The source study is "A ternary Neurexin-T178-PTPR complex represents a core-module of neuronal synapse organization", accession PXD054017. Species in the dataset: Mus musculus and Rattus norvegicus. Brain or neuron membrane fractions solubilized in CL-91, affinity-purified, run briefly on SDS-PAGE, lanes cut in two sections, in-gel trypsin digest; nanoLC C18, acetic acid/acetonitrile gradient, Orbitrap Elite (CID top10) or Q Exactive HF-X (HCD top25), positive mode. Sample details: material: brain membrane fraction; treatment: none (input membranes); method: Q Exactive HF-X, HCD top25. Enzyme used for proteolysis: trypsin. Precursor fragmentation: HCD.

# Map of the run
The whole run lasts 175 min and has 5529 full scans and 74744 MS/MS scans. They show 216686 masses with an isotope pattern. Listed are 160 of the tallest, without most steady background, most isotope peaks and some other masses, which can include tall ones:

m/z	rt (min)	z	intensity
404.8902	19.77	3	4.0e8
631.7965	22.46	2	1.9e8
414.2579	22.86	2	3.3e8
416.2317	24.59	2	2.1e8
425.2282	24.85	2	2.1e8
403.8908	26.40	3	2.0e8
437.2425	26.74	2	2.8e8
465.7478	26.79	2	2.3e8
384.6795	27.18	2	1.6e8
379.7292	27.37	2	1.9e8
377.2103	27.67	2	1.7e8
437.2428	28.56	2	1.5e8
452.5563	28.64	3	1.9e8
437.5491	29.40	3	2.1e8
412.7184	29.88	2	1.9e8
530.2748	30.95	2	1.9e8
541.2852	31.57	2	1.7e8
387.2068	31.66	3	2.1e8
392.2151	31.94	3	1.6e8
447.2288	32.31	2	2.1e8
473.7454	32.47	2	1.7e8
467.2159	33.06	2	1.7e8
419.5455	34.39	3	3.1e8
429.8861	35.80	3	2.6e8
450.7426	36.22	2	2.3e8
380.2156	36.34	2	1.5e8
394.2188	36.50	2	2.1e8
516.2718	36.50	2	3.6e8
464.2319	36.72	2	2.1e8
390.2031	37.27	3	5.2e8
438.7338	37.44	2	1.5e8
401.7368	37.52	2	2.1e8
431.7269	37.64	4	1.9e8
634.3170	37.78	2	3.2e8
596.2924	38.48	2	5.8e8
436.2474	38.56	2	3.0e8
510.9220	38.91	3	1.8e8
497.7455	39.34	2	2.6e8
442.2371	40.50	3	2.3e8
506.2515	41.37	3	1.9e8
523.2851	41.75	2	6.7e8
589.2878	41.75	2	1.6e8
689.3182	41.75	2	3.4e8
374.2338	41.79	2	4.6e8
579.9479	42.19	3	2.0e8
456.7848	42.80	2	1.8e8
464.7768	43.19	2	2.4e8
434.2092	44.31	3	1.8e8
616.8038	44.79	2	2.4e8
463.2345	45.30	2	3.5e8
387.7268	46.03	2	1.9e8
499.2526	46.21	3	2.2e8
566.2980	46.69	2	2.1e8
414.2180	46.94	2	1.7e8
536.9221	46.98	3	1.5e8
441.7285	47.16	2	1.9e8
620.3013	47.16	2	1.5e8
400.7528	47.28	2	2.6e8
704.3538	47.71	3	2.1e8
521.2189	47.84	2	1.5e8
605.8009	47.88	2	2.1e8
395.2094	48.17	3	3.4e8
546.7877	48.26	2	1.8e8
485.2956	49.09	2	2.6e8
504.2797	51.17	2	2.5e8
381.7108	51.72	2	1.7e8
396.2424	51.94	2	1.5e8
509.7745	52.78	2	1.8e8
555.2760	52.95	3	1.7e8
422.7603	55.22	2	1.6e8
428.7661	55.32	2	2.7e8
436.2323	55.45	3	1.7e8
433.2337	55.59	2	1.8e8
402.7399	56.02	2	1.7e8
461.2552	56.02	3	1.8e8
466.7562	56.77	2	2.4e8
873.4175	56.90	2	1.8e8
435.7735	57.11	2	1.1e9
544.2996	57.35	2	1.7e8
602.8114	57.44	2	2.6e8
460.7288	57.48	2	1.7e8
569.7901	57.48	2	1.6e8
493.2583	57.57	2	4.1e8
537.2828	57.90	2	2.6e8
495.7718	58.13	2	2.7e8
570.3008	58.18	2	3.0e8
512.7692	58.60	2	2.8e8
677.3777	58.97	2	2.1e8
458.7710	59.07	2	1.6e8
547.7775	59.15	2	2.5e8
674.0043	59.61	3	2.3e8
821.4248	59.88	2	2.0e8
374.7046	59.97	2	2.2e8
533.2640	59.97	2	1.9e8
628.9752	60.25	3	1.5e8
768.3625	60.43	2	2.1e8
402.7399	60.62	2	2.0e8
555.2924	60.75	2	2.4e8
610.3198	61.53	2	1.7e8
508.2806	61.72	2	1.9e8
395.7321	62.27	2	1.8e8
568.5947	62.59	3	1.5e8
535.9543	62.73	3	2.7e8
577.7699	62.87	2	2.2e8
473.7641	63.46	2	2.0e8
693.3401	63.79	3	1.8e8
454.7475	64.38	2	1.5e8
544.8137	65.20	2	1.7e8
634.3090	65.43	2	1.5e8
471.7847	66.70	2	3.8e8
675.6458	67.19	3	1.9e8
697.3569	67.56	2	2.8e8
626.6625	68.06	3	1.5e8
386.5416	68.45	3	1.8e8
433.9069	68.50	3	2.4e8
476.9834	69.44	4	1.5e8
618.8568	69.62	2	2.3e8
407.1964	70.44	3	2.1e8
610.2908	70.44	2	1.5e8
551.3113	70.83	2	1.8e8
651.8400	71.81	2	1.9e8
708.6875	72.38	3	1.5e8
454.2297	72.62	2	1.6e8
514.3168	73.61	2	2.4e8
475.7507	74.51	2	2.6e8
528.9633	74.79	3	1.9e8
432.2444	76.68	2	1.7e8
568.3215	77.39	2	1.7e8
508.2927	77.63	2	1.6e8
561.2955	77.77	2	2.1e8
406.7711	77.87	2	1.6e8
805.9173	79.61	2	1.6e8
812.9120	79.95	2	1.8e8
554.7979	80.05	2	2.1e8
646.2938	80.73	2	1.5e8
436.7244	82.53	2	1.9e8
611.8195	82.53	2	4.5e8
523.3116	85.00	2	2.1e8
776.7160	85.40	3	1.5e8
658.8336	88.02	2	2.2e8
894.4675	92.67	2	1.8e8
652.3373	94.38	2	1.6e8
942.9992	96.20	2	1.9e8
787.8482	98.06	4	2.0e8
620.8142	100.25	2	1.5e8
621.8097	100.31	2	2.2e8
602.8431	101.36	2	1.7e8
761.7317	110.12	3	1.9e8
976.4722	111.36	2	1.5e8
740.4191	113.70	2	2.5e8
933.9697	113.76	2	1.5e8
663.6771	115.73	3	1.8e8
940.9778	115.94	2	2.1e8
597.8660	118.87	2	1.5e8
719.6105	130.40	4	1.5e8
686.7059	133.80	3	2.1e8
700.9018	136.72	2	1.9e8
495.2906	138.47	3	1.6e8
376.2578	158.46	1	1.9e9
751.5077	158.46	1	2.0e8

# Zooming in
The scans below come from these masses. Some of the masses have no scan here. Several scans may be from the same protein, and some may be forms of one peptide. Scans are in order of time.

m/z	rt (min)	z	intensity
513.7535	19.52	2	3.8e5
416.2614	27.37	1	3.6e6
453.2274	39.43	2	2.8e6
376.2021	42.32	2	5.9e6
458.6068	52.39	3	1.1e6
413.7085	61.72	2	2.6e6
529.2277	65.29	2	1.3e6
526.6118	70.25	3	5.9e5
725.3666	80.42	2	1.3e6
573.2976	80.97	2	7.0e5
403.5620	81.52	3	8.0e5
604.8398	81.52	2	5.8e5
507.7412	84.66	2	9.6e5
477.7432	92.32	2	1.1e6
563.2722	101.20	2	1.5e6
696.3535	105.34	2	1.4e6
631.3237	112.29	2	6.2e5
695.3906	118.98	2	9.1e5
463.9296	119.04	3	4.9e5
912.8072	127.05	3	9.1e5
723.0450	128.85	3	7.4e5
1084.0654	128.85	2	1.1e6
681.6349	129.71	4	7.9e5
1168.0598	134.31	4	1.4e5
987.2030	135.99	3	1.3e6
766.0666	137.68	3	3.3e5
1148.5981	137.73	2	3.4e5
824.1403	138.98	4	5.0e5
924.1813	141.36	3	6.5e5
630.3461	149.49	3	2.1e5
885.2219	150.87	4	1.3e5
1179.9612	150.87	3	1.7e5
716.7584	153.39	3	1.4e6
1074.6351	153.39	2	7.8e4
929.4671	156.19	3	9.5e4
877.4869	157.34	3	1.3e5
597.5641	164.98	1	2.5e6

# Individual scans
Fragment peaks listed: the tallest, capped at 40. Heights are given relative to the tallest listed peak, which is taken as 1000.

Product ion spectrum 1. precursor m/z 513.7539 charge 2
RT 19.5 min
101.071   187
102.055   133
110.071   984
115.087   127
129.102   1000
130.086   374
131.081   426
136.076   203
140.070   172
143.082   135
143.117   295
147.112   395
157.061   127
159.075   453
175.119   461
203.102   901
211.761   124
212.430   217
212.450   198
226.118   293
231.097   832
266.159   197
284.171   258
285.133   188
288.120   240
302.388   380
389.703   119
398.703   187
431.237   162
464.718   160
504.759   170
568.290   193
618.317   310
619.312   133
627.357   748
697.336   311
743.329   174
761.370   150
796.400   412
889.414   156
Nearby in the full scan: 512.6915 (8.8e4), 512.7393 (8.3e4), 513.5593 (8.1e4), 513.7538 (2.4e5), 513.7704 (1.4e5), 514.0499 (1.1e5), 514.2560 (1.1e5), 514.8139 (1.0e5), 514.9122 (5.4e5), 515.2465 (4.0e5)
Possible sequences:
- TEVEHFHK: confident
Annotated peaks: 147.112 -> y1, 284.171 -> y2, 431.237 -> y3, 568.290 -> y4, 697.336 -> y5, 796.400 -> y6, 398.703 -> y6(2+), 231.097 -> b2, 743.329 -> b6, 129.102 -> y1-H2O, 130.086 -> y1-NH3, 266.159 -> y2-H2O, 389.703 -> y6-H2O(2+), 203.102 -> a2, 504.759 -> p-H2O(2+), 285.133 -> internal-HF, 102.055 -> E immonium, 110.071 -> H immonium

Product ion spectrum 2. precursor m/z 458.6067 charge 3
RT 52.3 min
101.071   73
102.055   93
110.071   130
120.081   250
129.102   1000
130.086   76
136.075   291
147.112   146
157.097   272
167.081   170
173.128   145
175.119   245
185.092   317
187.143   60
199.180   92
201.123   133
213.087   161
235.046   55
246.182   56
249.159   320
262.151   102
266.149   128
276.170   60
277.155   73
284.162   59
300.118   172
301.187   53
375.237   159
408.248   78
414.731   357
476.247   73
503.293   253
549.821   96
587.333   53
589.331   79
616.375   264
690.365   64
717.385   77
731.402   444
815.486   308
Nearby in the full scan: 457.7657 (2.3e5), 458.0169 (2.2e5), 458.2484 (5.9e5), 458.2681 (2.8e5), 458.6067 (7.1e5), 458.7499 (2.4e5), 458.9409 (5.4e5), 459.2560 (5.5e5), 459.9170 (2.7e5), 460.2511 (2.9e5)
Possible sequences:
- FKPSVPLHLHAK: probable
Annotated peaks: 147.112 -> y1, 815.486 -> y7, 408.248 -> y7(2+), 549.821 -> y10(2+), 276.170 -> b2, 129.102 -> y1-H2O, 130.086 -> y1-NH3, 201.123 -> y2-NH3, 110.071 -> H immonium, 120.081 -> F immonium

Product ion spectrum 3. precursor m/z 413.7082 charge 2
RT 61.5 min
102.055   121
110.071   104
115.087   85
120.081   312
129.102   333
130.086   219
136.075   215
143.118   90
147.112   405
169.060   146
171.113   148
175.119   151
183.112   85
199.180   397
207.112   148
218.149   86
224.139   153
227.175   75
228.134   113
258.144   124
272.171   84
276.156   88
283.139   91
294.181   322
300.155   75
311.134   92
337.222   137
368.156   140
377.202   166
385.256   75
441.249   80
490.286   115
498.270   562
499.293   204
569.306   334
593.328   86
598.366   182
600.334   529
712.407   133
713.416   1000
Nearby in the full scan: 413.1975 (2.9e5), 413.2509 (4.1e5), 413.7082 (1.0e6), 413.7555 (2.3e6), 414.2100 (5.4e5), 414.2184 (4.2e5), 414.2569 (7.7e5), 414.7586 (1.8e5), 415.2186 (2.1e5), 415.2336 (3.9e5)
Possible sequences:
- EGAAGFFK: probable
Annotated peaks: 147.112 -> y1, 294.181 -> y2, 441.249 -> y3, 498.270 -> y4, 569.306 -> y5, 129.102 -> y1-H2O, 130.086 -> y1-NH3, 169.060 -> b2-H2O, 311.134 -> b4-H2O, 368.156 -> b5-H2O, 102.055 -> a1, 120.081 -> F immonium

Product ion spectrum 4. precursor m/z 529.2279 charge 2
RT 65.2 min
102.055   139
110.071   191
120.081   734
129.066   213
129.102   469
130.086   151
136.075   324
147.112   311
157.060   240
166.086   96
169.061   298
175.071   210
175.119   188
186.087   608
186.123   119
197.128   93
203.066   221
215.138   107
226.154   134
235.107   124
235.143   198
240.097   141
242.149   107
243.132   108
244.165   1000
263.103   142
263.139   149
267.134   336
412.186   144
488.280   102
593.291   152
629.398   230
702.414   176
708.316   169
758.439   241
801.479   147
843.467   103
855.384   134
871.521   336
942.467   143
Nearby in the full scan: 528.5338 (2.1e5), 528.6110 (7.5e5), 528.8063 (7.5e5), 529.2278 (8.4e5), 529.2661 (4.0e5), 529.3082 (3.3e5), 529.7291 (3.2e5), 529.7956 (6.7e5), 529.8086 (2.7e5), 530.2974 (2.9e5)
Possible sequences:
- SDFDFSDPK: confident
Annotated peaks: 147.112 -> y1, 244.165 -> y2, 593.291 -> y5, 708.316 -> y6, 855.384 -> y7, 203.066 -> b2, 129.102 -> y1-H2O, 130.086 -> y1-NH3, 226.154 -> y2-H2O, 175.071 -> a2, 120.081 -> F immonium

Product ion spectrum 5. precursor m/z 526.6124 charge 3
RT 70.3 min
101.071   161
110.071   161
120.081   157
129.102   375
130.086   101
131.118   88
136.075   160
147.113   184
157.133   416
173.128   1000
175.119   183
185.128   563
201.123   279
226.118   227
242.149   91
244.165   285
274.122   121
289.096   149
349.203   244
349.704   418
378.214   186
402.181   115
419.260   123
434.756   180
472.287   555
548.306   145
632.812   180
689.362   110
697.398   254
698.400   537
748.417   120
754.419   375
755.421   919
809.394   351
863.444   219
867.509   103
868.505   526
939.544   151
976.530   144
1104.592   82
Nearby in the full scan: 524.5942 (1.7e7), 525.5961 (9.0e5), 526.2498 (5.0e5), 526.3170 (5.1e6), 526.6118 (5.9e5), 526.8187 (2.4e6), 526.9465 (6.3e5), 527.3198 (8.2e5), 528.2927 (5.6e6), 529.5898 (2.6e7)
Possible sequences:
- SIIC[Carbamidomethyl]QIDTVEGSKK: confident
Annotated peaks: 147.113 -> y1, 419.260 -> y4, 548.306 -> y5, 748.417 -> y7, 863.444 -> y8, 976.530 -> y9, 1104.592 -> y10, 632.812 -> y11(2+), 689.362 -> y12(2+), 201.123 -> b2, 129.102 -> y1-H2O, 130.086 -> y1-NH3, 173.128 -> a2, 402.181 -> internal-IC[Carbamidomethyl]Q, 101.071 -> Q immonium

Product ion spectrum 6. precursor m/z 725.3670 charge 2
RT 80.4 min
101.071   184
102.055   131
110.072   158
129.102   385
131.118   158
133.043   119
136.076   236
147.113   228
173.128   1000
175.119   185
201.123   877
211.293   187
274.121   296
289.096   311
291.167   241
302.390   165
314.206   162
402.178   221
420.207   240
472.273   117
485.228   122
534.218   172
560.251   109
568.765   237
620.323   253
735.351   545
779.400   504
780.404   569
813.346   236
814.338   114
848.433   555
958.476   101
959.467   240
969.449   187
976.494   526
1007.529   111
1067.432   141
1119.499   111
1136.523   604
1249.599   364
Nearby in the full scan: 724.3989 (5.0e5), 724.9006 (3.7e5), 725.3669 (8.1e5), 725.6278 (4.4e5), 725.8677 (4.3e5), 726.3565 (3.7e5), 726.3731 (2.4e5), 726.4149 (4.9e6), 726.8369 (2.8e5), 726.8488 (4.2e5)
Compared with scan 5, this peptide measures about 128.10 Da lighter. Shared peaks include that scan's b2 and y1. Moved by the same mass: that scan's y4 to 291.167 (y3 here), y5 to 420.207 (y4 here), y7 to 620.323 (y6 here), y8 to 735.351 (y7 here), y9 to 848.433 (y8 here).
Possible sequences:
- SIIC[Carbamidomethyl]QIDTVEGSK: confident
Annotated peaks: 147.113 -> y1, 291.167 -> y3, 420.207 -> y4, 620.323 -> y6, 735.351 -> y7, 848.433 -> y8, 976.494 -> y9, 1136.523 -> y10, 568.765 -> y10(2+), 1249.599 -> y11, 201.123 -> b2, 314.206 -> b3, 129.102 -> y1-H2O, 958.476 -> y9-H2O, 959.467 -> y9-NH3, 1119.499 -> y10-NH3, 560.251 -> y10-NH3(2+), 173.128 -> a2, 274.121 -> internal-IC[Carbamidomethyl], 289.096 -> internal-C[Carbamidomethyl]Q, 402.178 -> internal-IC[Carbamidomethyl]Q, 101.071 -> Q immonium, 102.055 -> E immonium, 133.043 -> C(cam) immonium

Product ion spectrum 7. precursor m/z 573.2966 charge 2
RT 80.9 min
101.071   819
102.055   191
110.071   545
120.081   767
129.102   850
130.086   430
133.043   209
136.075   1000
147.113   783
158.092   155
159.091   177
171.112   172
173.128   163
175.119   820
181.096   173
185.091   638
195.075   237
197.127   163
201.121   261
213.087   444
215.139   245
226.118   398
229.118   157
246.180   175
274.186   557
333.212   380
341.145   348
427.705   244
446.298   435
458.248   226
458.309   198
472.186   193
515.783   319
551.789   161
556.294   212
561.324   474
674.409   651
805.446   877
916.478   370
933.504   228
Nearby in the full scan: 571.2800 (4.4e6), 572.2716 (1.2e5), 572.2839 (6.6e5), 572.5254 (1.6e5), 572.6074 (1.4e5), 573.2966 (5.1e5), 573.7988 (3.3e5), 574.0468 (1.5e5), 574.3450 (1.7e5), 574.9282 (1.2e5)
Possible sequences:
- DPQMIDISVK: confident
Annotated peaks: 147.113 -> y1, 246.180 -> y2, 333.212 -> y3, 446.298 -> y4, 561.324 -> y5, 674.409 -> y6, 805.446 -> y7, 933.504 -> y8, 515.783 -> y9(2+), 213.087 -> b2, 341.145 -> b3, 472.186 -> b4, 129.102 -> y1-H2O, 130.086 -> y1-NH3, 916.478 -> y8-NH3, 458.248 -> y8-H2O(2+), 195.075 -> b2-H2O, 185.091 -> a2, 173.128 -> internal-IS-CO, 201.121 -> internal-IS, 226.118 -> internal-PQ, 229.118 -> internal-ID, 101.071 -> Q immonium

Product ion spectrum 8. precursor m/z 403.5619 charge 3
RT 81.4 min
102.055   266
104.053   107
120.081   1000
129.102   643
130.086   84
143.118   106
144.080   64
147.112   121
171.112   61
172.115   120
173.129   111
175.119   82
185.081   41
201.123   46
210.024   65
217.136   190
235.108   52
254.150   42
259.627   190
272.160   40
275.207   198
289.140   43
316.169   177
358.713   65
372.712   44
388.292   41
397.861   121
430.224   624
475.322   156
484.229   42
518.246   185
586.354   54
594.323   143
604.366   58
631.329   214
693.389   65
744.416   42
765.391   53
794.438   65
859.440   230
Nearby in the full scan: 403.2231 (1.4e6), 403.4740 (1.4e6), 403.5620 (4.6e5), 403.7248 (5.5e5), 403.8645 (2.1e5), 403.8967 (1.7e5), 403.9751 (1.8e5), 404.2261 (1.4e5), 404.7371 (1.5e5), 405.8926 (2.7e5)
Possible sequences:
- MIGLTVGFDKK: confident
Annotated peaks: 147.112 -> y1, 275.207 -> y2, 594.323 -> y5, 693.389 -> y6, 794.438 -> y7, 129.102 -> y1-H2O, 130.086 -> y1-NH3, 217.136 -> a2, 254.150 -> internal-GLT-H2O, 272.160 -> internal-GLT, 104.053 -> M immonium, 120.081 -> F immonium

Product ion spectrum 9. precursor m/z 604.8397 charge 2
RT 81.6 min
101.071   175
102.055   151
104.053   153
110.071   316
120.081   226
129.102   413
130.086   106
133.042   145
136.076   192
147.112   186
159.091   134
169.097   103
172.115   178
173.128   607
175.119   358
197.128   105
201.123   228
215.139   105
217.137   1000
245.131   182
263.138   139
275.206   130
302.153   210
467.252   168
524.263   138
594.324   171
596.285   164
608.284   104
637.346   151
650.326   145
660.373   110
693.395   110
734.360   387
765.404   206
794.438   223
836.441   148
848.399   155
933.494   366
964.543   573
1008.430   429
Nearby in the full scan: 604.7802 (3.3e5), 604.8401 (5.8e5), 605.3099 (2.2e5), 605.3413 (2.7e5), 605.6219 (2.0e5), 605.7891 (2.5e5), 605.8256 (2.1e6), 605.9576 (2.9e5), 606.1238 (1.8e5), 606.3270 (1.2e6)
The same neutral mass as scan 8, at another charge and at about the same time. The peaks in common include that scan's y1, y2, y5, y6 and y7.
Possible sequences:
- MIGLTVGFDKK: confident
Annotated peaks: 147.112 -> y1, 275.206 -> y2, 594.324 -> y5, 693.395 -> y6, 794.438 -> y7, 964.543 -> y9, 245.131 -> b2, 302.153 -> b3, 129.102 -> y1-H2O, 130.086 -> y1-NH3, 217.137 -> a2, 104.053 -> M immonium, 120.081 -> F immonium

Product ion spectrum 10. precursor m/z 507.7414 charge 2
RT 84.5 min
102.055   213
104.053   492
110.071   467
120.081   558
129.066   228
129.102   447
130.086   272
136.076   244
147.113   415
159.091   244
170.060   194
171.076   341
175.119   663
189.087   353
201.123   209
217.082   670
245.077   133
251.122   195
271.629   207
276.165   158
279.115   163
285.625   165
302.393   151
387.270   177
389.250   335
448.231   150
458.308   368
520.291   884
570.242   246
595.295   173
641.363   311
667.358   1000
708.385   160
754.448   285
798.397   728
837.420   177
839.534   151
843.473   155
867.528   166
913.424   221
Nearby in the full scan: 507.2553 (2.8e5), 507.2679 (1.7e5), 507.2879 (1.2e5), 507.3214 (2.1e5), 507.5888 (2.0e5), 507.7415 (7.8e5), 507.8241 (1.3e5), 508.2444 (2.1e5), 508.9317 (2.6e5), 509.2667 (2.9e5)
Possible sequences:
- TDMFMITR: confident
Annotated peaks: 175.119 -> y1, 276.165 -> y2, 389.250 -> y3, 520.291 -> y4, 667.358 -> y5, 798.397 -> y6, 913.424 -> y7, 217.082 -> b2, 189.087 -> a2, 251.122 -> internal-MF-CO, 279.115 -> internal-MF, 104.053 -> M immonium, 120.081 -> F immonium

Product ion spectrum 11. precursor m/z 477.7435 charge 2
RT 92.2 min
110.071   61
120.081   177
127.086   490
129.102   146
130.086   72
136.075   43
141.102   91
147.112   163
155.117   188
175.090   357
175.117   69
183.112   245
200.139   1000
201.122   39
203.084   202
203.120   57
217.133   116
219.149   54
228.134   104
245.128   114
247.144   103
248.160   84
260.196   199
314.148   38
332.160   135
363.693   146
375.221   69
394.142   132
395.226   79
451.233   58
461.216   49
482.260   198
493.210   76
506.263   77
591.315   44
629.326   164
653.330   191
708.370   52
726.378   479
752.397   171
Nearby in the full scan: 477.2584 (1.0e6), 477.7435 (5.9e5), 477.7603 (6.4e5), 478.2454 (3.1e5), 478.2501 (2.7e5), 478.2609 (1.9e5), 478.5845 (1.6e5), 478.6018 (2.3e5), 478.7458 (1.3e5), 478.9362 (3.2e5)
Possible sequences:
- AMVFMDIK: confident
Annotated peaks: 147.112 -> y1, 260.196 -> y2, 375.221 -> y3, 506.263 -> y4, 653.330 -> y5, 752.397 -> y6, 203.084 -> b2, 129.102 -> y1-H2O, 130.086 -> y1-NH3, 175.090 -> a2, 394.142 -> internal-FMD, 493.210 -> internal-VFMD, 120.081 -> F immonium

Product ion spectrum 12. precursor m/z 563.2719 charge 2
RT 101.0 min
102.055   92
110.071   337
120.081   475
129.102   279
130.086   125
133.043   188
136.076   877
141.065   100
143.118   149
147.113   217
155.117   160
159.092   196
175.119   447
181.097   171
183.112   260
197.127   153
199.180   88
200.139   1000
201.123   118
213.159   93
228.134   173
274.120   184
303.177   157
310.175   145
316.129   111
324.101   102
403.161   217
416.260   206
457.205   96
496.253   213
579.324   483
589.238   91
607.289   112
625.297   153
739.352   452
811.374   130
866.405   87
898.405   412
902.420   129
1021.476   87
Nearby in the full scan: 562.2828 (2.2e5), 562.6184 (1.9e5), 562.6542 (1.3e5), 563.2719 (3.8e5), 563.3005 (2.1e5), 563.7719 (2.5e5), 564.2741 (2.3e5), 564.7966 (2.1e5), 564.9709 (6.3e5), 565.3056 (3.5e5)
Possible sequences:
- NLSWEWYK: confident
Annotated peaks: 147.113 -> y1, 310.175 -> y2, 496.253 -> y3, 625.297 -> y4, 811.374 -> y5, 898.405 -> y6, 228.134 -> b2, 129.102 -> y1-H2O, 130.086 -> y1-NH3, 607.289 -> y4-H2O, 200.139 -> a2, 183.112 -> internal-LS-H2O, 201.123 -> internal-LS, 274.120 -> internal-SW, 316.129 -> internal-WE, 403.161 -> internal-SWE, 589.238 -> internal-SWEW, 102.055 -> E immonium, 136.076 -> Y immonium, 159.092 -> W immonium

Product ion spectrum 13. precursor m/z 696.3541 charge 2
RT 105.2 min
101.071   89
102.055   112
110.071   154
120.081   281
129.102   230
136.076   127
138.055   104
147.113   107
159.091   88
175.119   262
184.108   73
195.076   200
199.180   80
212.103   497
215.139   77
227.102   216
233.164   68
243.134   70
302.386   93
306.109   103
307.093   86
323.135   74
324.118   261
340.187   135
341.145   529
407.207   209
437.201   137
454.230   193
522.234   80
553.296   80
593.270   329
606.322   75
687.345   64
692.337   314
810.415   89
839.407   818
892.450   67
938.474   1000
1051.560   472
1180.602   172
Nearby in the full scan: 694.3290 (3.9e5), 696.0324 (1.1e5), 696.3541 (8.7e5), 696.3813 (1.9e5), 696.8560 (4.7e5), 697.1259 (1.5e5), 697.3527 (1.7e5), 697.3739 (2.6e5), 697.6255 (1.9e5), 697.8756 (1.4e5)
Possible sequences:
- NPEIVFVADMTR: confident
Annotated peaks: 175.119 -> y1, 407.207 -> y3, 522.234 -> y4, 593.270 -> y5, 692.337 -> y6, 839.407 -> y7, 938.474 -> y8, 1051.560 -> y9, 1180.602 -> y10, 212.103 -> b2, 341.145 -> b3, 454.230 -> b4, 553.296 -> b5, 195.076 -> b2-NH3, 323.135 -> b3-H2O, 324.118 -> b3-NH3, 437.201 -> b4-NH3, 184.108 -> a2, 687.345 -> p-H2O(2+), 215.139 -> internal-EI-CO, 227.102 -> internal-PE, 243.134 -> internal-EI, 340.187 -> internal-PEI, 102.055 -> E immonium, 120.081 -> F immonium

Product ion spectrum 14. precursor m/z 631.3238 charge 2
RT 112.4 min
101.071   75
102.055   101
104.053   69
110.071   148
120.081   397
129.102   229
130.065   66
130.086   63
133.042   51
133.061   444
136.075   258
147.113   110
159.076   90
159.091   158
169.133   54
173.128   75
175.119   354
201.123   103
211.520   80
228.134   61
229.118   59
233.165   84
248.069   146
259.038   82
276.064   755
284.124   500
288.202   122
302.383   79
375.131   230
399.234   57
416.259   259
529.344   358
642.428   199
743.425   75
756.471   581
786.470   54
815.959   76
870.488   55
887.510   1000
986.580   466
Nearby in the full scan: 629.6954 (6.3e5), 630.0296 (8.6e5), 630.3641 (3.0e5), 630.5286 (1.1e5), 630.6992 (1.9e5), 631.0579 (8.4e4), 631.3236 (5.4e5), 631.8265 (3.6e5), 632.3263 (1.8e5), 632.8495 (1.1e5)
Possible sequences:
- DC[Carbamidomethyl]VMNLIQLR: confident
Annotated peaks: 175.119 -> y1, 288.202 -> y2, 416.259 -> y3, 529.344 -> y4, 642.428 -> y5, 756.471 -> y6, 887.510 -> y7, 986.580 -> y8, 276.064 -> b2, 375.131 -> b3, 399.234 -> y3-NH3, 870.488 -> y7-NH3, 248.069 -> a2, 228.134 -> internal-NL, 101.071 -> Q immonium, 104.053 -> M immonium, 133.042 -> C(cam) immonium

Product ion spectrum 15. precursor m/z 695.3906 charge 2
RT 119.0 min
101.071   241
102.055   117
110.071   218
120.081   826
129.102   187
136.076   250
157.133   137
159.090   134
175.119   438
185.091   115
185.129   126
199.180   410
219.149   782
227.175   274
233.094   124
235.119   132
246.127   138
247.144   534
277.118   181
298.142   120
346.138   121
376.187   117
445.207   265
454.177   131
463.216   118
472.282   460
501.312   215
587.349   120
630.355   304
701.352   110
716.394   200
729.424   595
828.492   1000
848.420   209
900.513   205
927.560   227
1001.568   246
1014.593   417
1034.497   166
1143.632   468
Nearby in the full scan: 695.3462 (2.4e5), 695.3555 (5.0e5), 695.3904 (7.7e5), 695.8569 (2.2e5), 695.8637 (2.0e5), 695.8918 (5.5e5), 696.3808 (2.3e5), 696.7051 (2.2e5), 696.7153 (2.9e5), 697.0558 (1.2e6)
Possible sequences:
- VFESVVVEVLNR: confident
Annotated peaks: 175.119 -> y1, 501.312 -> y4, 630.355 -> y5, 729.424 -> y6, 828.492 -> y7, 927.560 -> y8, 1014.593 -> y9, 1143.632 -> y10, 247.144 -> b2, 376.187 -> b3, 463.216 -> b4, 445.207 -> b4-H2O, 219.149 -> a2, 277.118 -> internal-FE, 102.055 -> E immonium, 120.081 -> F immonium

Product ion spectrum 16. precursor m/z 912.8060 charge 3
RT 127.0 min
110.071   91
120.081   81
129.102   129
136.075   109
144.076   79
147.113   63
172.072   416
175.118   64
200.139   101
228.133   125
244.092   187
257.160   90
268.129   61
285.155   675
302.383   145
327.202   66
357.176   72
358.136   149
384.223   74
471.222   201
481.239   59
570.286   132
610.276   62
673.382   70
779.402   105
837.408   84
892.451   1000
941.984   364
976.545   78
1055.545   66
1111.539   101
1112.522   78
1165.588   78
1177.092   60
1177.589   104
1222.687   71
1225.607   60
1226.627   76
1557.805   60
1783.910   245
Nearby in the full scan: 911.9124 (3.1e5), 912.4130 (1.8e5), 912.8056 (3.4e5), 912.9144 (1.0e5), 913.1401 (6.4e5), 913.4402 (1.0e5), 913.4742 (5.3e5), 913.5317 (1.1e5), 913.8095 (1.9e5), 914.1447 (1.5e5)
Possible sequences:
- NGIVNENIVPEGYDFVFRPISASAK: probable
Annotated peaks: 147.113 -> y1, 673.382 -> y7, 976.545 -> y9, 1222.687 -> y11, 1557.805 -> y14, 779.402 -> y14(2+), 1783.910 -> y16, 892.451 -> y16(2+), 941.984 -> y17(2+), 1055.545 -> y19(2+), 1177.092 -> y21(2+), 1226.627 -> y22(2+), 172.072 -> b2, 285.155 -> b3, 384.223 -> b4, 129.102 -> y1-H2O, 200.139 -> y2-H2O, 1111.539 -> y20-NH3(2+), 268.129 -> b3-NH3, 481.239 -> b5-NH3, 610.276 -> b6-NH3, 837.408 -> b8-NH3, 144.076 -> a2, 257.160 -> a3, 228.133 -> internal-NI, 244.092 -> internal-NE, 327.202 -> internal-IVN, 357.176 -> internal-ENI, 358.136 -> internal-NEN, 471.222 -> internal-NENI, 120.081 -> F immonium, 136.075 -> Y immonium, 1177.589 -> y21(2+)+i

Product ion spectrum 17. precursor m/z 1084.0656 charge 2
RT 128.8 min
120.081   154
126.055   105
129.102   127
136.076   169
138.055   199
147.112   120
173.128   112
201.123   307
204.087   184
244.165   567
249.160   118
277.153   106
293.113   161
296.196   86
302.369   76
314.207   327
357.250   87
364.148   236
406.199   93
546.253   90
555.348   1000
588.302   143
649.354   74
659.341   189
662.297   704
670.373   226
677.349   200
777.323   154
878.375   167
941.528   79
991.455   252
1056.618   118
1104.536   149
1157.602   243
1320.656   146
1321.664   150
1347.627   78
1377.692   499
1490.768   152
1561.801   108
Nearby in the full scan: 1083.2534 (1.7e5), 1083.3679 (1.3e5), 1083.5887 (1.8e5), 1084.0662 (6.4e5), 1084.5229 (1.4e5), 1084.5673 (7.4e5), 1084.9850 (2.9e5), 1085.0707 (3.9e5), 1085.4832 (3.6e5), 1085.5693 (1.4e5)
Possible sequences:
- SLLYEAIGYSETAVDPTLPK: confident
Annotated peaks: 147.112 -> y1, 244.165 -> y2, 357.250 -> y3, 555.348 -> y5, 670.373 -> y6, 941.528 -> y9, 1157.602 -> y11, 1320.656 -> y12, 1377.692 -> y13, 1490.768 -> y14, 1561.801 -> y15, 201.123 -> b2, 314.207 -> b3, 677.349 -> b6, 129.102 -> y1-H2O, 296.196 -> b3-H2O, 588.302 -> b5-H2O, 659.341 -> b6-H2O, 173.128 -> a2, 649.354 -> a6, 249.160 -> internal-LY-CO, 277.153 -> internal-LY, 293.113 -> internal-YE, 364.148 -> internal-YEA, 406.199 -> internal-LYE, 136.076 -> Y immonium, 1321.664 -> y12+i
Probably co-isolated: GLFDEEMNEILTDPSDDTK (2+), giving 662.297 -> y6, 777.323 -> y7, 878.375 -> y8, 991.455 -> y9, 1104.536 -> y10, 1347.627 -> y12

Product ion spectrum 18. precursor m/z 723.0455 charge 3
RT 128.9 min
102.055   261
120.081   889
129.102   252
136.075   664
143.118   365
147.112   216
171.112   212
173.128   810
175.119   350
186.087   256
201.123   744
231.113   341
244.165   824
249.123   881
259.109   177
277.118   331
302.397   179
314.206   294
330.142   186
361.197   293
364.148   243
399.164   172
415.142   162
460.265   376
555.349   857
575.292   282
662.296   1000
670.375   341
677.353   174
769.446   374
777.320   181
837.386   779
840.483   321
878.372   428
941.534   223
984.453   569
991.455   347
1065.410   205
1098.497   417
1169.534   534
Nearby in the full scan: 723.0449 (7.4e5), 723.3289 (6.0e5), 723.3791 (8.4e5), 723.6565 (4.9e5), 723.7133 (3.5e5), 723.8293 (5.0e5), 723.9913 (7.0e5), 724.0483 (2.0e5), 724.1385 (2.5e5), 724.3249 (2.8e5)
Same neutral mass as scan 17, at another charge and at about the same time. Shared peaks include scan 17's b2, b3, b6, y1, y2, y5, y6 and y9.
Possible sequences:
- SLLYEAIGYSETAVDPTLPK: confident
Annotated peaks: 147.112 -> y1, 244.165 -> y2, 555.349 -> y5, 670.375 -> y6, 769.446 -> y7, 840.483 -> y8, 941.534 -> y9, 201.123 -> b2, 314.206 -> b3, 677.353 -> b6, 129.102 -> y1-H2O, 173.128 -> a2, 364.148 -> internal-YEA, 102.055 -> E immonium, 136.075 -> Y immonium
Probably co-isolated: GLFDEEMNEILTDPSDDTK (3+), giving 171.112 -> b2, 662.296 -> y6, 777.320 -> y7, 878.372 -> y8, 991.455 -> y9, 1065.410 -> b9

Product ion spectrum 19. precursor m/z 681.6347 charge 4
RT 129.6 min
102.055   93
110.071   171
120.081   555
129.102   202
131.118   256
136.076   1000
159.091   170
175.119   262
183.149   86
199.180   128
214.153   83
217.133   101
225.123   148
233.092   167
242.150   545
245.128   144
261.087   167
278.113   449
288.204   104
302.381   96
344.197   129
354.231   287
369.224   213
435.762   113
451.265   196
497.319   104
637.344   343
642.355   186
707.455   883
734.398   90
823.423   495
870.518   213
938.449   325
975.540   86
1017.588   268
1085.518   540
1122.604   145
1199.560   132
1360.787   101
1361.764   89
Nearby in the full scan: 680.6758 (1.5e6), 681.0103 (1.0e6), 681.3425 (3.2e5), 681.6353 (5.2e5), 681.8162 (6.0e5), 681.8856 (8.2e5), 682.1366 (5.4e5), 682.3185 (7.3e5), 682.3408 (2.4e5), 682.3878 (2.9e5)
Possible sequences:
- IQIQNQIHGAIFPFVFYPIKPPR: probable
Annotated peaks: 175.119 -> y1, 369.224 -> y3, 497.319 -> y4, 707.455 -> y6, 354.231 -> y6(2+), 870.518 -> y7, 435.762 -> y7(2+), 1017.588 -> y8, 1360.787 -> y11, 242.150 -> b2, 975.540 -> b8, 225.123 -> b2-NH3, 214.153 -> a2, 217.133 -> internal-FP-CO, 245.128 -> internal-FP, 344.197 -> internal-PFV, 110.071 -> H immonium, 120.081 -> F immonium, 136.076 -> Y immonium
Probably co-isolated: YNFDWWYLR (2+), giving 278.113 -> b2, 288.204 -> y2, 451.265 -> y3, 637.344 -> y4, 823.423 -> y5, 938.449 -> y6, 1085.518 -> y7, 1199.560 -> y8

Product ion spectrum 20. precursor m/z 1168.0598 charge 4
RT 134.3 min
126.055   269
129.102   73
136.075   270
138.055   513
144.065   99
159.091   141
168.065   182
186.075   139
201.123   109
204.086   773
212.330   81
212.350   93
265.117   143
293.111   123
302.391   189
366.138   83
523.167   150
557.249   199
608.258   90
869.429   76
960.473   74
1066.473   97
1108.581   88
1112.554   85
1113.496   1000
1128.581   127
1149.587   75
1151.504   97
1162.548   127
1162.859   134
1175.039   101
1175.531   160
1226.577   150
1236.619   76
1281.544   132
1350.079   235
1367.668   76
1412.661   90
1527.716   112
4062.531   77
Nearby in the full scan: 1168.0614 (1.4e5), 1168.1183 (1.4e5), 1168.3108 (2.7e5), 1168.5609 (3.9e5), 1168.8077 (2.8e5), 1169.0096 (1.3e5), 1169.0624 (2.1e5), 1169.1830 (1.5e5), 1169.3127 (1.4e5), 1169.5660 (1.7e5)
Possible sequences:
- YEDDITNGDKPLSFGISLQNISLQTTDQYWIPC[Carbamidomethyl]LHDNTEK: possible
Annotated peaks: 1113.496 -> y9, 557.249 -> y9(2+), 1226.577 -> y10, 1412.661 -> y11, 1175.039 -> y19(2+), 293.111 -> b2, 523.167 -> b4, 129.102 -> y1-H2O, 1066.473 -> y17-NH3(2+), 265.117 -> a2, 136.075 -> Y immonium, 159.091 -> W immonium, 1175.531 -> y19(2+)+i

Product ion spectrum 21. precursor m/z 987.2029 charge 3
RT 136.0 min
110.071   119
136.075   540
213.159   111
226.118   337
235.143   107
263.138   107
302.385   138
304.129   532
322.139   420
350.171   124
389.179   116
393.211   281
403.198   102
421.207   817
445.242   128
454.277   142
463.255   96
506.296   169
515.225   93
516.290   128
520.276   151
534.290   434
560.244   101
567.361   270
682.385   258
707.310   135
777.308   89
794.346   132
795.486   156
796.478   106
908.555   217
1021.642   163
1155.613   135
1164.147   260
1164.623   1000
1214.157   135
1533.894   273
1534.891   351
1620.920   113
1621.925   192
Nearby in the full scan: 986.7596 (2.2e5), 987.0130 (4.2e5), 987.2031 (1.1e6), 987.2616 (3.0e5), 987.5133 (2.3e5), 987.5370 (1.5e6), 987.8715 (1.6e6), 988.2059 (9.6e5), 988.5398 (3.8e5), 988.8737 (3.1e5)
Possible sequences:
- ASYVIVPQYGNFSPTSNLLLLDLGHLK: probable
Annotated peaks: 454.277 -> y4, 567.361 -> y5, 682.385 -> y6, 908.555 -> y8, 1021.642 -> y9, 1533.894 -> y14, 1620.920 -> y15, 322.139 -> b3, 421.207 -> b4, 534.290 -> b5, 1155.613 -> y21-NH3(2+), 304.129 -> b3-H2O, 403.198 -> b4-H2O, 393.211 -> a4, 506.296 -> a5, 213.159 -> internal-VI, 226.118 -> internal-PQ, 235.143 -> internal-YV-CO, 263.138 -> internal-YV, 350.171 -> internal-SYV, 389.179 -> internal-PQY, 463.255 -> internal-SYVI, 560.244 -> internal-PQYGN, 707.310 -> internal-PQYGNF, 110.071 -> H immonium, 136.075 -> Y immonium, 1534.891 -> y14+i, 1621.925 -> y15+i

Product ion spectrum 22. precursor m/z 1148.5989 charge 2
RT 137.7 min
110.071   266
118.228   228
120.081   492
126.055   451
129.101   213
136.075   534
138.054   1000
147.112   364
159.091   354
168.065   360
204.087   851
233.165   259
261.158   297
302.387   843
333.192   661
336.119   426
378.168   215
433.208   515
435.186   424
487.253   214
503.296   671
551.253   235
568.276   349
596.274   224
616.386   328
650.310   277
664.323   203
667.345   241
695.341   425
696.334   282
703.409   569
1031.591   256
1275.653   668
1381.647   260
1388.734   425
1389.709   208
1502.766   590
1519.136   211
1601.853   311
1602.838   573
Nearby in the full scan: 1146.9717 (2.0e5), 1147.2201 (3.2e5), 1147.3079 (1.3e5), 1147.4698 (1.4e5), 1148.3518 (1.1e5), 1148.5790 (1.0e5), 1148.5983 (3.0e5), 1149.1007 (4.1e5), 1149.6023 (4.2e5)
Possible sequences:
- FLGDYVVNLDESQLSLGIWK: confident
Annotated peaks: 147.112 -> y1, 333.192 -> y2, 503.296 -> y4, 616.386 -> y5, 703.409 -> y6, 1031.591 -> y9, 1275.653 -> y11, 1388.734 -> y12, 1502.766 -> y13, 1601.853 -> y14, 261.158 -> b2, 433.208 -> b4, 596.274 -> b5, 695.341 -> b6, 129.101 -> y1-H2O, 233.165 -> a2, 568.276 -> a5, 667.345 -> a6, 336.119 -> internal-GDY, 378.168 -> internal-DYV, 435.186 -> internal-GDYV, 120.081 -> F immonium, 136.075 -> Y immonium, 159.091 -> W immonium, 696.334 -> b6+i, 1602.838 -> y14+i

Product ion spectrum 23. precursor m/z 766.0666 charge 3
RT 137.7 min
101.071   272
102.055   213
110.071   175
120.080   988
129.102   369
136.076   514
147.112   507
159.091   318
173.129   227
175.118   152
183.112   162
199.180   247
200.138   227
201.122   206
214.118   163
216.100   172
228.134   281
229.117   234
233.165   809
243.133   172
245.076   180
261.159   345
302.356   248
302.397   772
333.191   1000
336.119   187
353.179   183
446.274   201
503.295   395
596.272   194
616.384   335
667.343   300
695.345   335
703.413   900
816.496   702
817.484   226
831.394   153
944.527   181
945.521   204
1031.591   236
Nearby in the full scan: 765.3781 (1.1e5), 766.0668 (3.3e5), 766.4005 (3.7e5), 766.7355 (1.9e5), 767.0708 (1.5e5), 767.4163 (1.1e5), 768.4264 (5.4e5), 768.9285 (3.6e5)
The same neutral mass as scan 22, in a different charge state and at about the same time. The peaks in common include scan 22's b5, b6, y1, y2, y4, y5, y6 and y9.
Possible sequences:
- FLGDYVVNLDESQLSLGIWK: confident
Annotated peaks: 147.112 -> y1, 333.191 -> y2, 446.274 -> y3, 503.295 -> y4, 616.384 -> y5, 703.413 -> y6, 816.496 -> y7, 1031.591 -> y9, 261.159 -> b2, 596.272 -> b5, 695.345 -> b6, 129.102 -> y1-H2O, 233.165 -> a2, 667.343 -> a6, 173.129 -> internal-LS-CO, 183.112 -> internal-LS-H2O, 200.138 -> internal-NL-CO, 201.122 -> internal-LS, 214.118 -> internal-VN, 216.100 -> internal-SQ, 228.134 -> internal-NL, 229.117 -> internal-LD, 245.076 -> internal-DE, 336.119 -> internal-GDY, 101.071 -> Q immonium, 102.055 -> E immonium, 120.080 -> F immonium, 136.076 -> Y immonium, 159.091 -> W immonium

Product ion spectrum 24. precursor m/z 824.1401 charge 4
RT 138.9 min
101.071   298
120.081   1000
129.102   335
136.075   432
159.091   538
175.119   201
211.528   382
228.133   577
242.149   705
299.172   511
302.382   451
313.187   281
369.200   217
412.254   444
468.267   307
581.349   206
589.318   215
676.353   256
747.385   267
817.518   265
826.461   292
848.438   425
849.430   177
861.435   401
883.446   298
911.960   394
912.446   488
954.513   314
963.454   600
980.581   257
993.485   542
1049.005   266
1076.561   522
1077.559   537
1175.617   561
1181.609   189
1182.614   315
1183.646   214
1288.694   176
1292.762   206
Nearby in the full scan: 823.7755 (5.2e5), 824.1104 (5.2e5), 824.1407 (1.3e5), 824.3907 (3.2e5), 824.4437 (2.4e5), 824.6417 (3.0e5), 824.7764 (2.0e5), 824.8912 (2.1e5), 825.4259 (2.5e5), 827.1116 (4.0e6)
Possible sequences:
- GTFGQLTC[Carbamidomethyl]EWQYTFDEFTKEPFIVHGR: probable
Annotated peaks: 175.119 -> y1, 369.200 -> y3, 468.267 -> y4, 581.349 -> y5, 954.513 -> y8, 1183.646 -> y10, 861.435 -> y14(2+), 911.960 -> y15(2+), 993.485 -> y16(2+), 1049.005 -> y17-NH3(2+), 101.071 -> Q immonium, 120.081 -> F immonium, 136.075 -> Y immonium, 159.091 -> W immonium
Probably co-isolated: GVAALTSDPAVQAIVLDTASDVLDK (3+), giving 228.133 -> b3, 299.172 -> b4, 412.254 -> b5, 589.318 -> y5, 676.353 -> y6, 747.385 -> y7, 848.438 -> y8, 883.446 -> b10, 963.454 -> y9, 1175.617 -> y11, 1181.609 -> b13, 1288.694 -> y12

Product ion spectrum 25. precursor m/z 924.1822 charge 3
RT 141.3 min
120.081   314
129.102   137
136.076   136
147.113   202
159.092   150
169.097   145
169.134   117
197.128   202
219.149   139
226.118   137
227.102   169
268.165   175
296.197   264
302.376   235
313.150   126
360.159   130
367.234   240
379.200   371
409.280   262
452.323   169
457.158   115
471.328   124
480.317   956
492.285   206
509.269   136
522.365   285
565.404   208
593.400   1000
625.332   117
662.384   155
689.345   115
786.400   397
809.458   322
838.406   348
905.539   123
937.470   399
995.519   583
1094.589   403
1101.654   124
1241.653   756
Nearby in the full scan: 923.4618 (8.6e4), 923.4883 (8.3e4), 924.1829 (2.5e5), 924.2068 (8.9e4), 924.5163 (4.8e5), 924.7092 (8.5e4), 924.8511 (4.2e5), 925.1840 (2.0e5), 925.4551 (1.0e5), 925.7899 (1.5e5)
Possible sequences:
- APVVLIPQSPVSQNVFVADFGLITMK: confident
Annotated peaks: 147.113 -> y1, 379.200 -> y3, 492.285 -> y4, 662.384 -> y6, 809.458 -> y7, 995.519 -> y9, 1094.589 -> y10, 1241.653 -> y11, 169.097 -> b2, 268.165 -> b3, 367.234 -> b4, 480.317 -> b5, 593.400 -> b6, 905.539 -> b9, 1101.654 -> b11, 129.102 -> y1-H2O, 452.323 -> a5, 565.404 -> a6, 169.134 -> internal-PV-CO, 197.128 -> internal-PV, 226.118 -> internal-PQ, 296.197 -> internal-PVV, 313.150 -> internal-PQS, 409.280 -> internal-PVVL, 509.269 -> internal-PQSPV, 522.365 -> internal-PVVLI, 625.332 -> internal-PVSQNV, 120.081 -> F immonium

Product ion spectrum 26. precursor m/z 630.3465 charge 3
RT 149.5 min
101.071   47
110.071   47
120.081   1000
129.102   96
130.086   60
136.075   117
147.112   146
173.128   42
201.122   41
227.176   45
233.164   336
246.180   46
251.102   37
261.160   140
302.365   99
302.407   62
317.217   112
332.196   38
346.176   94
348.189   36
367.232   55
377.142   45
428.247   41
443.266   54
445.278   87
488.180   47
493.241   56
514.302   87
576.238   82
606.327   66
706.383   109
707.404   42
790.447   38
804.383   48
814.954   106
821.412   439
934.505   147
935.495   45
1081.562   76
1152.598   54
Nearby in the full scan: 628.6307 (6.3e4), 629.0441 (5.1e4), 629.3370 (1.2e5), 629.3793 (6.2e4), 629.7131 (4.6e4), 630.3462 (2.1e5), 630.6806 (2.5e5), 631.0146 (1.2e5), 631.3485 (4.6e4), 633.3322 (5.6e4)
Possible sequences:
- FLYSILAFIDNFQAVK: confident
Annotated peaks: 147.112 -> y1, 246.180 -> y2, 317.217 -> y3, 445.278 -> y4, 706.383 -> y6, 821.412 -> y7, 934.505 -> y8, 1081.562 -> y9, 1152.598 -> y10, 261.160 -> b2, 129.102 -> y1-H2O, 130.086 -> y1-NH3, 428.247 -> y4-NH3, 804.383 -> y7-NH3, 493.241 -> b4-H2O, 606.327 -> b5-H2O, 790.447 -> b7-H2O, 233.164 -> a2, 173.128 -> internal-SI-CO, 201.122 -> internal-SI, 227.176 -> internal-IL, 251.102 -> internal-YS, 332.196 -> internal-LAF, 377.142 -> internal-DNF, 101.071 -> Q immonium, 120.081 -> F immonium, 136.075 -> Y immonium, 935.495 -> y8+i

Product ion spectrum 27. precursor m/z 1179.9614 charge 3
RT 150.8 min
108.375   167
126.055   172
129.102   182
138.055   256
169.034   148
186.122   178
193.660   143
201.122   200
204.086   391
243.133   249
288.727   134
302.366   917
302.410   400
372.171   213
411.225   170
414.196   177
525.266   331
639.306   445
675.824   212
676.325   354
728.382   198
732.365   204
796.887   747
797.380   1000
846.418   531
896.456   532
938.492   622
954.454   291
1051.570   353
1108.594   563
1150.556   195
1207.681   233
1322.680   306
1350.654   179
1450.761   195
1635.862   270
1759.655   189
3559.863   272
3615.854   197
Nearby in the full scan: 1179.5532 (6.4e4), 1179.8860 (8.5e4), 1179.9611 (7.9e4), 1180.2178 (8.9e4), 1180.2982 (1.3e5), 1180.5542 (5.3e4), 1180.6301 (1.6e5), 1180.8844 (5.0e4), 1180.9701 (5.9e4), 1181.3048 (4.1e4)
Possible sequences:
- VTYESEKAELAELEVVLALQDVGISLVNNYTK: probable
Annotated peaks: 411.225 -> y3, 525.266 -> y4, 639.306 -> y5, 938.492 -> y8, 1051.570 -> y9, 1108.594 -> y10, 1207.681 -> y11, 1322.680 -> y12, 1450.761 -> y13, 201.122 -> b2, 1150.556 -> b10, 1350.654 -> b12, 675.824 -> b12(2+), 732.365 -> b13(2+), 796.887 -> b14(2+), 846.418 -> b15(2+), 129.102 -> y1-H2O, 243.133 -> internal-EL, 372.171 -> internal-ELE, 797.380 -> b14(2+)+i

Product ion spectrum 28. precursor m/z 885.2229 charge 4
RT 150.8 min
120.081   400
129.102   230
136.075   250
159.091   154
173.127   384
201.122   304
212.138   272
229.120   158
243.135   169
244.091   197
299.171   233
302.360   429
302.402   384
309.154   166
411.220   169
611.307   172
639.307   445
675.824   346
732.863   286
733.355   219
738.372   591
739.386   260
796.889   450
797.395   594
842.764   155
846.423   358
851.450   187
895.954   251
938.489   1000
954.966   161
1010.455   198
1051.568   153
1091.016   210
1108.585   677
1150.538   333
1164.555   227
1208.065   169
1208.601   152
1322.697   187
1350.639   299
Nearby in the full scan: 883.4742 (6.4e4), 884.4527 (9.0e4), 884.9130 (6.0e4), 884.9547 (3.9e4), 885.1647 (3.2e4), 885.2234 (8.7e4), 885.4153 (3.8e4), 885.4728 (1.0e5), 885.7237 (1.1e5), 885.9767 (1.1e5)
The same neutral mass as scan 27, at another charge and at about the same time. The peaks in common include scan 27's b14(2+), b15(2+), y3, y5, y8, y9, y10 and y12.
Possible sequences:
- VTYESEKAELAELEVVLALQDVGISLVNNYTK: probable
Annotated peaks: 411.220 -> y3, 639.307 -> y5, 738.372 -> y6, 851.450 -> y7, 938.489 -> y8, 1051.568 -> y9, 1108.585 -> y10, 1322.697 -> y12, 201.122 -> b2, 1150.538 -> b10, 611.307 -> b11(2+), 1350.639 -> b12, 675.824 -> b12(2+), 796.889 -> b14(2+), 846.423 -> b15(2+), 895.954 -> b16(2+), 129.102 -> y1-H2O, 173.127 -> a2, 229.120 -> internal-EV, 243.135 -> internal-EL, 244.091 -> internal-QD, 136.075 -> Y immonium, 739.386 -> y6+i, 797.395 -> b14(2+)+i

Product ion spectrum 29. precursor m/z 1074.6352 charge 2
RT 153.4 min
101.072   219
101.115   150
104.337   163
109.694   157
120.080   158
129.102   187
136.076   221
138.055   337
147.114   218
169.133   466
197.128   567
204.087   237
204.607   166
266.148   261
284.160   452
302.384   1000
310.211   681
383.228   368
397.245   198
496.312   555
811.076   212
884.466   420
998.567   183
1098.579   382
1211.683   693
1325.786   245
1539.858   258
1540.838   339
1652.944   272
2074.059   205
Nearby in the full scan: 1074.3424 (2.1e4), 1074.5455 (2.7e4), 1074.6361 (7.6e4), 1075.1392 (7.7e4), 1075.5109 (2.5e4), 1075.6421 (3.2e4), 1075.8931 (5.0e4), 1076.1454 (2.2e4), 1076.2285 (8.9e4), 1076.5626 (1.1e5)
Possible sequences:
- VSPVIINTIITITSALYTTK: probable
Annotated peaks: 147.114 -> y1, 884.466 -> y8, 1211.683 -> y11, 1539.858 -> y14, 1652.944 -> y15, 284.160 -> b3, 383.228 -> b4, 496.312 -> b5, 129.102 -> y1-H2O, 266.148 -> b3-H2O, 169.133 -> internal-PV-CO, 197.128 -> internal-PV, 310.211 -> internal-PVI, 397.245 -> internal-SPVI, 136.076 -> Y immonium, 1540.838 -> y14+i

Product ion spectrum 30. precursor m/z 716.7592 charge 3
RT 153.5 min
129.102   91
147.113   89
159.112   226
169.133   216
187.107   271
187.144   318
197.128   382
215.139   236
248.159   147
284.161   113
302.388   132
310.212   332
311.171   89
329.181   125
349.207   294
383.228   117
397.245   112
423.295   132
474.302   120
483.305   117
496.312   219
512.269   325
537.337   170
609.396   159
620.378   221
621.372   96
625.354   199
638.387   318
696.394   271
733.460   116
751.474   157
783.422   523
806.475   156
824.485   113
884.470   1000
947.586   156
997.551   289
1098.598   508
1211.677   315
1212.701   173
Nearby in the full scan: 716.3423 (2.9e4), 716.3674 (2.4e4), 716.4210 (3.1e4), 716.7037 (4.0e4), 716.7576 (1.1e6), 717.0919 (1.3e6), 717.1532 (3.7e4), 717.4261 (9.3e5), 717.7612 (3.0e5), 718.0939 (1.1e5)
Same neutral mass as scan 29, in a different charge state and at about the same time. Recurring here: that scan's b3, b4, b5, y1, y8 and y11.
Possible sequences:
- VSPVIINTIITITSALYTTK: confident
Annotated peaks: 147.113 -> y1, 248.159 -> y2, 349.207 -> y3, 512.269 -> y4, 625.354 -> y5, 696.394 -> y6, 783.422 -> y7, 884.470 -> y8, 997.551 -> y9, 1098.598 -> y10, 1211.677 -> y11, 187.107 -> b2, 284.161 -> b3, 383.228 -> b4, 496.312 -> b5, 609.396 -> b6, 824.485 -> b8, 129.102 -> y1-H2O, 806.475 -> b8-H2O, 159.112 -> a2, 169.133 -> internal-PV-CO, 187.144 -> internal-TI-CO, 197.128 -> internal-PV, 215.139 -> internal-TI, 310.212 -> internal-PVI, 311.171 -> internal-INT-H2O, 329.181 -> internal-INT, 397.245 -> internal-SPVI, 423.295 -> internal-PVII, 537.337 -> internal-PVIIN, 638.387 -> internal-PVIINT

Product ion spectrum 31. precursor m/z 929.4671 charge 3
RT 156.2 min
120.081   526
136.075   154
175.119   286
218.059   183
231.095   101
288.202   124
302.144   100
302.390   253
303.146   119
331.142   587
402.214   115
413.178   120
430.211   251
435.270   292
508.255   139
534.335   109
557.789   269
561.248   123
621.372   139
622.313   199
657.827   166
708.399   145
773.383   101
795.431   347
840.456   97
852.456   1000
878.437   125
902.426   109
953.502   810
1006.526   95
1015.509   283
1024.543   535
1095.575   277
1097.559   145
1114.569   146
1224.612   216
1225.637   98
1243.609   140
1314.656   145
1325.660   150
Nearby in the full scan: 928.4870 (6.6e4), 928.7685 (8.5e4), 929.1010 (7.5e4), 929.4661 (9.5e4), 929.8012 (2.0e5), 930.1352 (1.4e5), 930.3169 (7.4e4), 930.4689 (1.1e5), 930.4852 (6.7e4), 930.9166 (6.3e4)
Possible sequences:
- C[Carbamidomethyl]GLVMLNNLVEAFTEAATGSSSVFLR: confident
Annotated peaks: 175.119 -> y1, 288.202 -> y2, 435.270 -> y3, 534.335 -> y4, 621.372 -> y5, 708.399 -> y6, 795.431 -> y7, 852.456 -> y8, 953.502 -> y9, 1024.543 -> y10, 1095.575 -> y11, 1224.612 -> y12, 1325.660 -> y13, 218.059 -> b2, 331.142 -> b3, 430.211 -> b4, 561.248 -> b5, 902.426 -> b8, 1015.509 -> b9, 1114.569 -> b10, 1243.609 -> b11, 1314.656 -> b12, 1006.526 -> y10-H2O, 1097.559 -> b10-NH3, 303.146 -> a3, 402.214 -> a4, 231.095 -> internal-TE, 120.081 -> F immonium

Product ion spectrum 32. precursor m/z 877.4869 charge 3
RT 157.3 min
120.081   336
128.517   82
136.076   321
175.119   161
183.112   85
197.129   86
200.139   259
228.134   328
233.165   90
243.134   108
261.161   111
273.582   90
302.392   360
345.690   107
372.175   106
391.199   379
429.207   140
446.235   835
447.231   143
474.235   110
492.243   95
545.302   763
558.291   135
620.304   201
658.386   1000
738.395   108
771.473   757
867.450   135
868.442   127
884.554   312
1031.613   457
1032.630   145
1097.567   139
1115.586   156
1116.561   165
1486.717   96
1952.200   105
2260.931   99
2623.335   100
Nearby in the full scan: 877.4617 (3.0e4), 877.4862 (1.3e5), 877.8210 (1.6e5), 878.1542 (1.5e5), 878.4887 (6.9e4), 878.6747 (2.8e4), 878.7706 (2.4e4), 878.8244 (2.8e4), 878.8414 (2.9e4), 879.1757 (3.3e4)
Possible sequences:
- NLYTQPVEAVLEEIFLLIVPSSR: confident
Annotated peaks: 175.119 -> y1, 446.235 -> y4, 545.302 -> y5, 658.386 -> y6, 771.473 -> y7, 884.554 -> y8, 1031.613 -> y9, 228.134 -> b2, 391.199 -> b3, 492.243 -> b4, 620.304 -> b5, 429.207 -> y4-NH3, 474.235 -> b4-H2O, 1097.567 -> b10-H2O, 200.139 -> a2, 197.129 -> internal-PV, 233.165 -> internal-IF-CO, 243.134 -> internal-LE, 261.161 -> internal-IF, 372.175 -> internal-LEE, 120.081 -> F immonium, 136.076 -> Y immonium, 447.231 -> y4+i, 1032.630 -> y9+i

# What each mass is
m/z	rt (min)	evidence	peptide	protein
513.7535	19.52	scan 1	TEVEHFHK	Vps13a
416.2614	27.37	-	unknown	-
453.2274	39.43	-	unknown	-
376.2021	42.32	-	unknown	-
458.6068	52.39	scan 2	FKPSVPLHLHAK	Vps13a
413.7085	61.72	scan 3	EGAAGFFK	Vps13a (or a close relative)
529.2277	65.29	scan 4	SDFDFSDPK	Vps13a
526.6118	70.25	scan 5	SIIC[Carbamidomethyl]QIDTVEGSKK	Vps13a
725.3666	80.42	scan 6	SIIC[Carbamidomethyl]QIDTVEGSK	Vps13a
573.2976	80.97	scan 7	DPQMIDISVK	Vps13a
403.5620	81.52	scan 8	MIGLTVGFDKK	Vps13a
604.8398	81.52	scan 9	MIGLTVGFDKK	Vps13a
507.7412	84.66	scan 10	TDMFMITR	Vps13a
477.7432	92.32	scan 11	AMVFMDIK	Vps13a
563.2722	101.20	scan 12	NLSWEWYK	Vps13a
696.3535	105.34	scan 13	NPEIVFVADMTR	Vps13a
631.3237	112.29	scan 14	DC[Carbamidomethyl]VMNLIQLR	Vps13a
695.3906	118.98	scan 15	VFESVVVEVLNR	Vps13a
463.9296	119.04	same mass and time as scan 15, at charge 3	VFESVVVEVLNR	Vps13a
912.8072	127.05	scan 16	NGIVNENIVPEGYDFVFRPISASAK	Vps13a
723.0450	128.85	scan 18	SLLYEAIGYSETAVDPTLPK	Vps13a
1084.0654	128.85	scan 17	SLLYEAIGYSETAVDPTLPK	Vps13a
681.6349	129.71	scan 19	IQIQNQIHGAIFPFVFYPIKPPR	Vps13a
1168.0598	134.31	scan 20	YEDDITNGDKPLSFGISLQNISLQTTDQYWIPC[Carbamidomethyl]LHDNTEK (uncertain)	Vps13a, if the peptide is right
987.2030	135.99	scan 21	ASYVIVPQYGNFSPTSNLLLLDLGHLK	Vps13a
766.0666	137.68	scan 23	FLGDYVVNLDESQLSLGIWK	Vps13a
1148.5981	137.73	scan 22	FLGDYVVNLDESQLSLGIWK	Vps13a
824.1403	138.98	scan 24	GTFGQLTC[Carbamidomethyl]EWQYTFDEFTKEPFIVHGR	Vps13a
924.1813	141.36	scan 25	APVVLIPQSPVSQNVFVADFGLITMK	Vps13a
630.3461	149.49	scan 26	FLYSILAFIDNFQAVK	Vps13a
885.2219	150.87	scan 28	VTYESEKAELAELEVVLALQDVGISLVNNYTK	Vps13a
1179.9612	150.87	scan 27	VTYESEKAELAELEVVLALQDVGISLVNNYTK	Vps13a
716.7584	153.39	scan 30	VSPVIINTIITITSALYTTK	Vps13a
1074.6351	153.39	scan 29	VSPVIINTIITITSALYTTK	Vps13a
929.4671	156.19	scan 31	C[Carbamidomethyl]GLVMLNNLVEAFTEAATGSSSVFLR	Vps13a
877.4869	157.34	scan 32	NLYTQPVEAVLEEIFLLIVPSSR	Vps13a
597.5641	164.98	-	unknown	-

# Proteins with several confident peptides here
- Scans 1, 2, 3, 4, 5, 6, 7, 8, 9, 10, 11, 12, 13, 14, 15, 16, 17, 18, 19, 21, 22, 23, 24, 25, 26, 27, 28, 29, 30, 31 and 32: 26 peptides of Intermembrane lipid transfer protein VPS13A (Vps13a, Q5H8C4). These scans cover residues 2-33, 73-95, 237-261, 268-276, 317-328, 463-482, 651-677, 751-758, 869-878, 1160-1175, 1211-1236, 1294-1301, 1466-1476, 1553-1564, 1631-1640, 1646-1665, 1841-1866, 1969-1982, 2503-2534, 2642-2664, 2728-2735, 2981-2988, 3076-3083 and 3092-3118 of its 3166 residues. 1 of the peptides could also come from a close relative. Scan 20 may belong here too.